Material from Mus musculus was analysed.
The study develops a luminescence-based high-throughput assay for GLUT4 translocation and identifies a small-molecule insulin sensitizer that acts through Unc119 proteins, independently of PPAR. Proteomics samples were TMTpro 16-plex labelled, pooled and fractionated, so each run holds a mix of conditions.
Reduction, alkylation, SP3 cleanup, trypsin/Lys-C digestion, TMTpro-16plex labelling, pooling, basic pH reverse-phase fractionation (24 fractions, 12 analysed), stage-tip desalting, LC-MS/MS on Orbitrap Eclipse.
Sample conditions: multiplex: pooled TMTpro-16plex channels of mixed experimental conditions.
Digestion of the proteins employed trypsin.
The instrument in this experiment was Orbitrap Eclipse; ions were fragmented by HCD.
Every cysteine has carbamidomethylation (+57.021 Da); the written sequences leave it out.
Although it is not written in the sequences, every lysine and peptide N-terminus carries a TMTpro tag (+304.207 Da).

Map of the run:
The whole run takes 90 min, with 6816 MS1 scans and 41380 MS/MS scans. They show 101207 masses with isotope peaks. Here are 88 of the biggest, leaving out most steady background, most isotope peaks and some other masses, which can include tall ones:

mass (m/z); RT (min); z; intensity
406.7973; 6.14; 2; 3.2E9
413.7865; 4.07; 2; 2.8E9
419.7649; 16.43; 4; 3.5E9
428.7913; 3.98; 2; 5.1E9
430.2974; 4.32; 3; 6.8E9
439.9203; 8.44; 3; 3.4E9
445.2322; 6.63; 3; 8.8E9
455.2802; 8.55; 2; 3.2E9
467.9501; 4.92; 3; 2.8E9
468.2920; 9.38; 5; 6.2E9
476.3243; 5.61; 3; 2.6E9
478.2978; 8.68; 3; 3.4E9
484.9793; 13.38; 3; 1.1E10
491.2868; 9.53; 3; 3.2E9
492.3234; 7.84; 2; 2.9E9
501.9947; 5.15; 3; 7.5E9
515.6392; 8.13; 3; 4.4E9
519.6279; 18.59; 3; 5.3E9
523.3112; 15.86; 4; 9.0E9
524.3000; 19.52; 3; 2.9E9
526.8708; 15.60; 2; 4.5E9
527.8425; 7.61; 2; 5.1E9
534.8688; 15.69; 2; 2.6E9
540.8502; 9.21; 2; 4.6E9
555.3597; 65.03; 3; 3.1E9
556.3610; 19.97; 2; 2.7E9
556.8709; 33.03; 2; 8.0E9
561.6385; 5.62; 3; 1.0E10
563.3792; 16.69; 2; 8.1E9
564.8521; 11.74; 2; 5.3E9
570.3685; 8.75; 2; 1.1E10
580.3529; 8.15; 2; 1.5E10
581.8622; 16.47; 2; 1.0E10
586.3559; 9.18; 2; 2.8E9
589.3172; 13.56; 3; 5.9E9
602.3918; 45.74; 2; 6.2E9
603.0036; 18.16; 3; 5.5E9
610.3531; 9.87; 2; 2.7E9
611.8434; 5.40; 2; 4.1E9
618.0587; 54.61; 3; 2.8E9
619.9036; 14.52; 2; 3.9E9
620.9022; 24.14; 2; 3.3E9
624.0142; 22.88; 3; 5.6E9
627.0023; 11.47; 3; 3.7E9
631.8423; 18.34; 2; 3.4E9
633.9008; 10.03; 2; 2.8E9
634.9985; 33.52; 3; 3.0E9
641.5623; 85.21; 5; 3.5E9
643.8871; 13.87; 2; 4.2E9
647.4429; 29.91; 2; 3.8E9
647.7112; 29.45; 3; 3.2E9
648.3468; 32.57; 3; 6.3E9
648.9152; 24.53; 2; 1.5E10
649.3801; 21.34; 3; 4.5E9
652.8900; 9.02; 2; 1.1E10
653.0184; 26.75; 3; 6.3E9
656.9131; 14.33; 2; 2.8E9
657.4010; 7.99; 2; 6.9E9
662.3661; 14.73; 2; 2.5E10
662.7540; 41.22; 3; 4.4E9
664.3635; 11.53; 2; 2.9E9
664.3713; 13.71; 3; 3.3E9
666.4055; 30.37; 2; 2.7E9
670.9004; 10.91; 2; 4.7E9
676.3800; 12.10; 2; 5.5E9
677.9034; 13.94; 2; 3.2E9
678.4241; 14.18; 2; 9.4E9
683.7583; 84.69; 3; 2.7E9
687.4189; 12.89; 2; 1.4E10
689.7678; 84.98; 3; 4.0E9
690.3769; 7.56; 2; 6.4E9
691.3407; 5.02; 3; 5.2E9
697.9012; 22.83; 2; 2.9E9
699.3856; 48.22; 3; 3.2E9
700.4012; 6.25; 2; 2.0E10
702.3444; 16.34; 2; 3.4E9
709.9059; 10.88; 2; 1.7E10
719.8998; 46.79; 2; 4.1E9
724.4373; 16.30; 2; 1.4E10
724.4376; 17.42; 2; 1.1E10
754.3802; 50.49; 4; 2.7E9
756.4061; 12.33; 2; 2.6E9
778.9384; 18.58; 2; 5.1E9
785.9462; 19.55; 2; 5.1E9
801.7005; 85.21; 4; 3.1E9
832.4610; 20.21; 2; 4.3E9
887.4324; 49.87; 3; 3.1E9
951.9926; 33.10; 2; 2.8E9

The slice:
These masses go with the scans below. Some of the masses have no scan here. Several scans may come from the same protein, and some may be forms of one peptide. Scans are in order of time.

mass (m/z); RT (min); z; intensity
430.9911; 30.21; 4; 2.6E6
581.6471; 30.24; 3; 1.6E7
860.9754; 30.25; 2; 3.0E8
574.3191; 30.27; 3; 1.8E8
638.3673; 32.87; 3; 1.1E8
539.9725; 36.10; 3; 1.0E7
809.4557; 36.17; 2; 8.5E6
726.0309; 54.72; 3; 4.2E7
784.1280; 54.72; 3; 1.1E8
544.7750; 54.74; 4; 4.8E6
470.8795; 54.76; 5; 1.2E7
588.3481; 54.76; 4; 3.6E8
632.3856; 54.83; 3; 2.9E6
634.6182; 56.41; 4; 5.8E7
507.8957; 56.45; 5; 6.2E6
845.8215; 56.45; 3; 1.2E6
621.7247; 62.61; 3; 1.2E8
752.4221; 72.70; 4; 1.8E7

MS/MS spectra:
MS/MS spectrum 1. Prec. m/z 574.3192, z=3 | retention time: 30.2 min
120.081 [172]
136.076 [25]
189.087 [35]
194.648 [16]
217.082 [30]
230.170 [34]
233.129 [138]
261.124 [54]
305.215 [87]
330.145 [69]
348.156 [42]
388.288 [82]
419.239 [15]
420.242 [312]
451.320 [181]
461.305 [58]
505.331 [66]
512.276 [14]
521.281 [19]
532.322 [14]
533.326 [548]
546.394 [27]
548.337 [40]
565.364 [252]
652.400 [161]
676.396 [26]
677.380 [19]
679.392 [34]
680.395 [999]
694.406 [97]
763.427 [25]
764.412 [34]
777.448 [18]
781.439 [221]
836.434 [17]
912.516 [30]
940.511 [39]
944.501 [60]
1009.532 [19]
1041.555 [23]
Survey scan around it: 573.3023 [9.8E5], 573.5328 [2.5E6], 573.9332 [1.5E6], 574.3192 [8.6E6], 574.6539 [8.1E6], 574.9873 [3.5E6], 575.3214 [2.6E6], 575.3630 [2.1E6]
Peak annotations: 451.32 -> y1, 565.36 -> y2, 694.41 -> y3, 781.44 -> y4, 944.50 -> y5, 1041.56 -> y6, 521.28 -> y6^2+, 420.24 -> b1, 533.33 -> b2, 680.40 -> b3, 777.45 -> b4, 940.51 -> b5, 548.34 -> y2-NH3, 676.40 -> y3-H2O, 677.38 -> y3-NH3, 763.43 -> y4-H2O, 764.41 -> y4-NH3, 512.28 -> y6-H2O^2+, 1009.53 -> b6-H2O, 505.33 -> a2, 652.40 -> a3, 912.52 -> a5, 189.09 -> SE-CO internal, 217.08 -> SE internal, 233.13 -> PY-CO internal, 261.12 -> PY internal, 330.15 -> PYS-H2O internal, 348.16 -> PYS internal, 120.08 -> immonium F, 136.08 -> immonium Y, 305.22 -> tag ion
Candidate: DIFPYSENK (confident)
Source protein: PC4 and SFRS1-interacting protein (Psip1, Q99JF8)

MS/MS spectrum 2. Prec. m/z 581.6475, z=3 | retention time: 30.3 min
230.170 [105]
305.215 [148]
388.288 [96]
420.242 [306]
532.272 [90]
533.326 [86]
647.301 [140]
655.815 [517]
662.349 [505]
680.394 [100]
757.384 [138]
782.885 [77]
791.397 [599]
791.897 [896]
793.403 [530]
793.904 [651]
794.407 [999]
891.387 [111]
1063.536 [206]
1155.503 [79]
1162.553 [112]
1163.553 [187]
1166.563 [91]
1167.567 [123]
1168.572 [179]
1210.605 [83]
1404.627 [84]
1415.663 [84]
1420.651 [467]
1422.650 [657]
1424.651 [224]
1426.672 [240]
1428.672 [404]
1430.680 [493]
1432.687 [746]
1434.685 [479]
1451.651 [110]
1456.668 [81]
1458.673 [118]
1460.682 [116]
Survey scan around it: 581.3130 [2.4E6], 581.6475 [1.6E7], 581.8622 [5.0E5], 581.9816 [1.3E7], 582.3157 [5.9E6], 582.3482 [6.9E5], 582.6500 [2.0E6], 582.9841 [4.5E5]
Peak annotations: no ion series assigned
Candidate: no reliable match

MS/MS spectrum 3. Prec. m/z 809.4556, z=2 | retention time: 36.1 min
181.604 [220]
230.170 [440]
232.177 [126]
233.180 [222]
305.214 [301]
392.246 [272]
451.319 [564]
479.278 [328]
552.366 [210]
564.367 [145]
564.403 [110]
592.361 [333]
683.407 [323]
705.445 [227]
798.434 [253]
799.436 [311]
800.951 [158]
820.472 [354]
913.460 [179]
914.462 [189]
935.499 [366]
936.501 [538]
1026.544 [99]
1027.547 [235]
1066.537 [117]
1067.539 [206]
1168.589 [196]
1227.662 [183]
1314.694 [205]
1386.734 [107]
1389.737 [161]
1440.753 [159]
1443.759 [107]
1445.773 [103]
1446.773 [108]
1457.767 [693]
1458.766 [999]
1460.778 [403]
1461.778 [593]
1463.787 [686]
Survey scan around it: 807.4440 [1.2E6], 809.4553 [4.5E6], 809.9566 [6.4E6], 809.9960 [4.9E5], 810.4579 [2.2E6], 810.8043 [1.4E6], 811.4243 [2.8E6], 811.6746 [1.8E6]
Peak annotations: 451.32 -> y1, 552.37 -> y2, 683.41 -> y3, 798.43 -> y4, 913.46 -> y5, 1026.54 -> y6, 392.25 -> b1, 479.28 -> b2, 592.36 -> b3, 705.45 -> b4, 820.47 -> b5, 935.50 -> b6, 1066.54 -> b7, 564.37 -> a3, 305.21 -> tag ion, 914.46 -> y5 isotope
Candidate: SSLLDDMTK (confident)
Source protein: Zyxin (Zyx, Q62523)

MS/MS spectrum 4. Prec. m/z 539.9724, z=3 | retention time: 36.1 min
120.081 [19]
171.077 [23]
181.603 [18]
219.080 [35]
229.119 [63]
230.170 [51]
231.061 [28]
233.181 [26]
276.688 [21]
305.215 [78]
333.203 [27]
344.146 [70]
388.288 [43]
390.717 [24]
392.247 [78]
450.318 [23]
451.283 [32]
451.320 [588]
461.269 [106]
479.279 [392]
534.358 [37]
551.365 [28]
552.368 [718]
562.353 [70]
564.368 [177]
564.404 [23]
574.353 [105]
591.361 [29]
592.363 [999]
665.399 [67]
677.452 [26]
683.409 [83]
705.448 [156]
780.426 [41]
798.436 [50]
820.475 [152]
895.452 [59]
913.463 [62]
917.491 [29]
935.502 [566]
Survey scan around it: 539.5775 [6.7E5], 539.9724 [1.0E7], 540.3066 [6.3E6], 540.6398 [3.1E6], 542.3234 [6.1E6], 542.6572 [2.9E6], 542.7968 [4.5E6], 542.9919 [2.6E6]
The same neutral mass as scan 3, in a different charge state and at about the same time. The peaks in common include scan 3's b4, b5, b6, y1, y2, y3, y4 and y5.
Peak annotations: 451.32 -> y1, 552.37 -> y2, 276.69 -> y2^2+, 683.41 -> y3, 798.44 -> y4, 913.46 -> y5, 392.25 -> b1, 479.28 -> b2, 592.36 -> b3, 705.45 -> b4, 820.48 -> b5, 935.50 -> b6, 534.36 -> y2-H2O, 665.40 -> y3-H2O, 333.20 -> y3-H2O^2+, 780.43 -> y4-H2O, 390.72 -> y4-H2O^2+, 895.45 -> y5-H2O, 461.27 -> b2-H2O, 574.35 -> b3-H2O, 917.49 -> b6-H2O, 451.28 -> a2, 564.37 -> a3, 677.45 -> a4, 229.12 -> LD internal, 231.06 -> DD internal, 344.15 -> LDD internal, 305.22 -> tag ion
Candidate: SSLLDDMTK (confident)
Source protein: Zyxin (Zyx, Q62523)

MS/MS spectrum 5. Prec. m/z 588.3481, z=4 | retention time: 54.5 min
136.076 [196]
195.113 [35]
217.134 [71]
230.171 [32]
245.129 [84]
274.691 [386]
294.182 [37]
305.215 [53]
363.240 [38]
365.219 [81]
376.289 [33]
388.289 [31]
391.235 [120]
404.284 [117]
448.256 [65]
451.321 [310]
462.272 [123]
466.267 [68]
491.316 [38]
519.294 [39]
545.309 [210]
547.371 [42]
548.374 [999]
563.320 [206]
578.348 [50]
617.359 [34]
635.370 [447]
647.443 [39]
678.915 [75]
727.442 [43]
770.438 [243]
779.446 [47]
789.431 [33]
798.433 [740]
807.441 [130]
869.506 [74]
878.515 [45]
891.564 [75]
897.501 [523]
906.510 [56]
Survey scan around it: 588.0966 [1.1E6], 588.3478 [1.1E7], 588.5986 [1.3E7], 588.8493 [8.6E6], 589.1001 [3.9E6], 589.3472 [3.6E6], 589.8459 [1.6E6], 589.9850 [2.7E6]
Peak annotations: 451.32 -> y1, 548.37 -> y2, 274.69 -> y2^2+, 647.44 -> y3, 891.56 -> y5, 678.92 -> y10^2+, 727.44 -> y11^2+, 404.28 -> b1, 491.32 -> b2, 578.35 -> b3, 635.37 -> b4, 798.43 -> b5, 897.50 -> b6, 617.36 -> b4-H2O, 376.29 -> a1, 770.44 -> a5, 869.51 -> a6, 195.11 -> PP internal, 217.13 -> PF-CO internal, 245.13 -> PF internal, 294.18 -> VPP internal, 365.22 -> PPVA internal, 391.24 -> VPPP internal, 462.27 -> PPPVA internal, 466.27 -> PPVAT internal, 563.32 -> PPPVAT internal, 136.08 -> immonium Y, 305.22 -> tag ion
Candidate: VSSGYVPPPVATPFVPK (confident)
Source protein: Zyxin (Zyx, Q62523)

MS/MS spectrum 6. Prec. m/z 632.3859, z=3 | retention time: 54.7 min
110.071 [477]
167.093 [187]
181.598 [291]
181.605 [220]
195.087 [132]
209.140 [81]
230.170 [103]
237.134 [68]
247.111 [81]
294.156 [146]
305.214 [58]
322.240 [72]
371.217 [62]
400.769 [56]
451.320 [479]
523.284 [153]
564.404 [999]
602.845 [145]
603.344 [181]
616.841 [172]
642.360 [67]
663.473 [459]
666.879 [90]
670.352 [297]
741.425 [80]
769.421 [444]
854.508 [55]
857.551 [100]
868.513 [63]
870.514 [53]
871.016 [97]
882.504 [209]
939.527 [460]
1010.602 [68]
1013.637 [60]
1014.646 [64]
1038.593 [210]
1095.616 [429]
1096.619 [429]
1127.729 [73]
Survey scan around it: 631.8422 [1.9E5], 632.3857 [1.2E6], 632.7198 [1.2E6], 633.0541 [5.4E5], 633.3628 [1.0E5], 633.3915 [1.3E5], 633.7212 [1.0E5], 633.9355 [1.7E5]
Peak annotations: 451.32 -> y1, 564.40 -> y2, 663.47 -> y3, 400.77 -> y4^2+, 857.55 -> y5, 1013.64 -> y7, 523.28 -> b1, 670.35 -> b2, 769.42 -> b3, 882.50 -> b4, 939.53 -> b5, 1038.59 -> b6, 1095.62 -> b7, 616.84 -> b8^2+, 642.36 -> a2, 741.43 -> a3, 854.51 -> a4, 1010.60 -> a6, 167.09 -> GH-CO internal, 195.09 -> GH internal, 209.14 -> HV-CO internal, 237.13 -> HV internal, 294.16 -> VGH internal, 110.07 -> immonium H, 305.21 -> tag ion, 1014.65 -> y7 isotope, 1096.62 -> b7 isotope
Candidate: W[Dioxidation]FVLGVGHVIK (probable)
Source protein: Peptidyl-prolyl cis-trans isomerase FKBP7 (Fkbp7, O54998)

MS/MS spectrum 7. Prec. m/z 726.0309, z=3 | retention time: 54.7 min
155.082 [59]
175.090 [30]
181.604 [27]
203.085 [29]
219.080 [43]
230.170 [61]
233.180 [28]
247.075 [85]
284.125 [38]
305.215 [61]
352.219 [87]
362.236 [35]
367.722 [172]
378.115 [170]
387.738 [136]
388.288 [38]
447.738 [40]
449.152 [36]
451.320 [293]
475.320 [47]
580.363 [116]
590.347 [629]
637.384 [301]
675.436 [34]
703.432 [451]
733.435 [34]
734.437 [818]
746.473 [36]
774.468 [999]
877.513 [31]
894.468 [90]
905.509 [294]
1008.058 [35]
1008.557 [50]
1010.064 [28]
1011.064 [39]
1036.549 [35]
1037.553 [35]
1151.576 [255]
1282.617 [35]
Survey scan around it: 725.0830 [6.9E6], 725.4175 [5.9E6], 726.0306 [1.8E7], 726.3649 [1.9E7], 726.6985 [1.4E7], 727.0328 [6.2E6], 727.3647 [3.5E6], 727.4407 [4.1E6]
Peak annotations: 451.32 -> y1, 580.36 -> y2, 637.38 -> y3, 734.44 -> y4, 367.72 -> y4^2+, 894.47 -> y5, 447.74 -> y5^2+, 362.24 -> b1, 475.32 -> b2, 590.35 -> b3, 703.43 -> b4, 774.47 -> b5, 905.51 -> b6, 1036.55 -> b7, 1151.58 -> b8, 1282.62 -> b9, 675.44 -> a4, 746.47 -> a5, 877.51 -> a6, 1008.56 -> a7, 155.08 -> PG internal, 175.09 -> AM-CO internal, 203.09 -> AM internal, 219.08 -> MD-CO internal, 247.08 -> MD internal, 284.13 -> PGE internal, 378.12 -> MMD internal, 449.15 -> AMMD internal, 305.22 -> tag ion, 1037.55 -> b7 isotope
Candidate: GLDIAMMDMCPGEK (confident)
Source protein: Peptidyl-prolyl cis-trans isomerase FKBP7 (Fkbp7, O54998)

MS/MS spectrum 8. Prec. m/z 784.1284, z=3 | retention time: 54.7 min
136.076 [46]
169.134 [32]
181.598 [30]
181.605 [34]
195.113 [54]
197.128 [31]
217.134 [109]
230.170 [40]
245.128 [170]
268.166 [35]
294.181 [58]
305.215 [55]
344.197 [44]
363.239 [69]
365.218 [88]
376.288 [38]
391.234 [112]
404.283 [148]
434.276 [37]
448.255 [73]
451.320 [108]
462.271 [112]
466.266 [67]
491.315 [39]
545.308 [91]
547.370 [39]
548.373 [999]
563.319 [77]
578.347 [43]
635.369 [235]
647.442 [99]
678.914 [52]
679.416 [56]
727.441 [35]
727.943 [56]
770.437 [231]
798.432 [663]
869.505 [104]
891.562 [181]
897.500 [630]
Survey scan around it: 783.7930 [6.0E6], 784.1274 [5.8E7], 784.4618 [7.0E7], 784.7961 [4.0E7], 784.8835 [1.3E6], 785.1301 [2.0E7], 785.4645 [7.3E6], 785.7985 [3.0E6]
The same neutral mass as scan 5, at another charge and at about the same time. The peaks in common include scan 5's b5, b6, y1, y2, y3, y5, y10^2+ and y11^2+.
Peak annotations: 451.32 -> y1, 548.37 -> y2, 647.44 -> y3, 891.56 -> y5, 678.91 -> y10^2+, 727.44 -> y11^2+, 404.28 -> b1, 491.32 -> b2, 578.35 -> b3, 635.37 -> b4, 798.43 -> b5, 897.50 -> b6, 376.29 -> a1, 770.44 -> a5, 869.51 -> a6, 169.13 -> VP-CO internal, 195.11 -> PP internal, 197.13 -> VP internal, 217.13 -> PF-CO internal, 245.13 -> PF internal, 268.17 -> PVA internal, 294.18 -> VPP internal, 344.20 -> PFV internal, 365.22 -> PPVA internal, 391.23 -> VPPP internal, 462.27 -> PPPVA internal, 466.27 -> PPVAT internal, 563.32 -> PPPVAT internal, 136.08 -> immonium Y, 305.22 -> tag ion, 679.42 -> y10^2+ isotope, 727.94 -> y11^2+ isotope
Candidate: VSSGYVPPPVATPFVPK (confident)
Source protein: Zyxin (Zyx, Q62523)

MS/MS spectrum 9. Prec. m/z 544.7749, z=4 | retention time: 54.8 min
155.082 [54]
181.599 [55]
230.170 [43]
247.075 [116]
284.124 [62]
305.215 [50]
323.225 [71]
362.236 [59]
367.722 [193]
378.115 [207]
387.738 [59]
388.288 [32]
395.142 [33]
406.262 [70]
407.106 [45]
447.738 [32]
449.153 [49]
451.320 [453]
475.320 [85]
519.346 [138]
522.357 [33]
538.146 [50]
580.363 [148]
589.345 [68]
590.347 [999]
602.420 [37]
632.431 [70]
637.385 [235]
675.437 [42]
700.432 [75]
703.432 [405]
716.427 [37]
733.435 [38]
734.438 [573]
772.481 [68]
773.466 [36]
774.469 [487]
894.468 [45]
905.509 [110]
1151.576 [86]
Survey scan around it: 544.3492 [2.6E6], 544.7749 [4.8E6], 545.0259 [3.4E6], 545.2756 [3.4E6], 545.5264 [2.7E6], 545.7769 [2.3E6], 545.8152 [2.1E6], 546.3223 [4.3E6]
Same neutral mass as scan 7, at another charge and at about the same time. Recurring here: that scan's b8, y1, y2, y3, y4, y4^2+, y5 and y5^2+.
Peak annotations: 451.32 -> y1, 580.36 -> y2, 637.39 -> y3, 734.44 -> y4, 367.72 -> y4^2+, 894.47 -> y5, 447.74 -> y5^2+, 362.24 -> b1, 475.32 -> b2, 590.35 -> b3, 703.43 -> b4, 774.47 -> b5, 905.51 -> b6, 1151.58 -> b8, 716.43 -> y4-H2O, 675.44 -> a4, 155.08 -> PG internal, 247.08 -> MD internal, 284.12 -> PGE internal, 378.12 -> MMD internal, 407.11 -> DMC internal, 449.15 -> AMMD internal, 538.15 -> MDMC internal, 305.22 -> tag ion
Candidate: GLDIAMMDMCPGEK (confident)
Source protein: Peptidyl-prolyl cis-trans isomerase FKBP7 (Fkbp7, O54998)

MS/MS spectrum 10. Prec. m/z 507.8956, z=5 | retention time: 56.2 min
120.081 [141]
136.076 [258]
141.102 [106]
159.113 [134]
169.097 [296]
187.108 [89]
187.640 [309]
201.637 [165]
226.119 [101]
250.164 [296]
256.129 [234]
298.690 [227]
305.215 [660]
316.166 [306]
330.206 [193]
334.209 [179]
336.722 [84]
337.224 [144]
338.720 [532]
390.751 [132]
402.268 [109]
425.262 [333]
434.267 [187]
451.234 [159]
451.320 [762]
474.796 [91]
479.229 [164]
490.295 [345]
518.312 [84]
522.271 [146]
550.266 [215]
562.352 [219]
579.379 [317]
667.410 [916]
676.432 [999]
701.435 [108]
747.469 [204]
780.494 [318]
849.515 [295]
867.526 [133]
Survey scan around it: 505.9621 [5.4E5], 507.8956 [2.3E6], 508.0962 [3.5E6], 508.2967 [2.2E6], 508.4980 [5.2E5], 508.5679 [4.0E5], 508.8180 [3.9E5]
Peak annotations: 451.32 -> y1, 579.38 -> y2, 676.43 -> y3, 338.72 -> y3^2+, 747.47 -> y4, 402.27 -> b1, 667.41 -> b4, 780.49 -> b5, 867.53 -> b6, 562.35 -> y2-NH3, 330.21 -> y3-NH3^2+, 849.52 -> b6-H2O, 141.10 -> PA-CO internal, 159.11 -> SV-CO internal, 169.10 -> PA internal, 187.11 -> SV internal, 226.12 -> PQ internal, 256.13 -> SAP internal, 316.17 -> PAF internal, 479.23 -> PAFY internal, 550.27 -> PAFYA internal, 120.08 -> immonium F, 136.08 -> immonium Y, 305.22 -> tag ion
Candidate: PPPAISVSVSAPAFYAPQK (probable)
Source protein: Zyxin (Zyx, Q62523)

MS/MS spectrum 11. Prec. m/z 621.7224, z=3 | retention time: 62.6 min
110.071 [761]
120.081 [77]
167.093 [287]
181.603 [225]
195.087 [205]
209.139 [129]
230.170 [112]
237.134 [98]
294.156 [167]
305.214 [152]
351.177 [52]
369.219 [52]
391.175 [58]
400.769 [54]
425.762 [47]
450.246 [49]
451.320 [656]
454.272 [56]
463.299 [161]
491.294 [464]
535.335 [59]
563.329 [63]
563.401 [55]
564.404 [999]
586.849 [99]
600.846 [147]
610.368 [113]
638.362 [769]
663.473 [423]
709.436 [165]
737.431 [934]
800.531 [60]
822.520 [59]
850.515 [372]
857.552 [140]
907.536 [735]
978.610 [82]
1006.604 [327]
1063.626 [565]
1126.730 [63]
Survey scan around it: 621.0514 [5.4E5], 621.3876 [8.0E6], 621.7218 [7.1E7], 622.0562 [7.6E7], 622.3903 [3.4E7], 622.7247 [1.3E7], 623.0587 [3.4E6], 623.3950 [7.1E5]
Against scan 6, the neutral mass is about 31.99 Da lighter. The peaks in common include that scan's y1, y2, y3, y4^2+ and y5. Shifted by that mass: scan 6's b1 to 491.29, b2 to 638.36, b3 to 737.43, b4 to 850.52, b5 to 907.54.
Peak annotations: 451.32 -> y1, 564.40 -> y2, 663.47 -> y3, 800.53 -> y4, 400.77 -> y4^2+, 857.55 -> y5, 1126.73 -> y8, 491.29 -> b1, 638.36 -> b2, 737.43 -> b3, 850.52 -> b4, 907.54 -> b5, 1006.60 -> b6, 1063.63 -> b7, 600.85 -> b8^2+, 463.30 -> a1, 610.37 -> a2, 709.44 -> a3, 822.52 -> a4, 978.61 -> a6, 167.09 -> GH-CO internal, 195.09 -> GH internal, 209.14 -> HV-CO internal, 237.13 -> HV internal, 294.16 -> VGH internal, 351.18 -> GVGH internal, 110.07 -> immonium H, 120.08 -> immonium F, 305.21 -> tag ion
Candidate: WFVLGVGHVIK (confident)
Source protein: Peptidyl-prolyl cis-trans isomerase FKBP7 (Fkbp7, O54998)

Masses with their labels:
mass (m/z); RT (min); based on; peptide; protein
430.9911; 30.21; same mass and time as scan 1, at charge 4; DIFPYSENK; Psip1
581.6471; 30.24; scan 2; unlabelled; -
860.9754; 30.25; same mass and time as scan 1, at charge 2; DIFPYSENK; Psip1
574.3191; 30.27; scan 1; DIFPYSENK; Psip1
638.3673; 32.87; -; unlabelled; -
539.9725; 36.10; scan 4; SSLLDDMTK; Zyx
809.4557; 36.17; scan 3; SSLLDDMTK; Zyx
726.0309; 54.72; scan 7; GLDIAMMDMCPGEK; Fkbp7
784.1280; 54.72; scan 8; VSSGYVPPPVATPFVPK; Zyx
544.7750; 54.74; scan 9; GLDIAMMDMCPGEK; Fkbp7
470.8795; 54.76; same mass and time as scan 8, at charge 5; VSSGYVPPPVATPFVPK; Zyx
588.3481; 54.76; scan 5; VSSGYVPPPVATPFVPK; Zyx
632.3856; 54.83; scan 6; W[Dioxidation]FVLGVGHVIK; Fkbp7
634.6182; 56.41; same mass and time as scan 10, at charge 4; PPPAISVSVSAPAFYAPQK; Zyx
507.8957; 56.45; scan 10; PPPAISVSVSAPAFYAPQK; Zyx
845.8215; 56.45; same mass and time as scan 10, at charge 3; PPPAISVSVSAPAFYAPQK; Zyx
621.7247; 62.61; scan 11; WFVLGVGHVIK; Fkbp7
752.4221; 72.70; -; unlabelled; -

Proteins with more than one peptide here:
- Scans 3, 4, 5, 8 and 10: 3 peptides of Zyxin (Zyx, Q62523). These scans cover residues 6-24, 153-161 and 169-185 of its 564 residues.
- Scans 6, 7, 9 and 11: 2 peptides of Peptidyl-prolyl cis-trans isomerase FKBP7 (Fkbp7, O54998). These scans cover residues 80-104 of its 218 residues.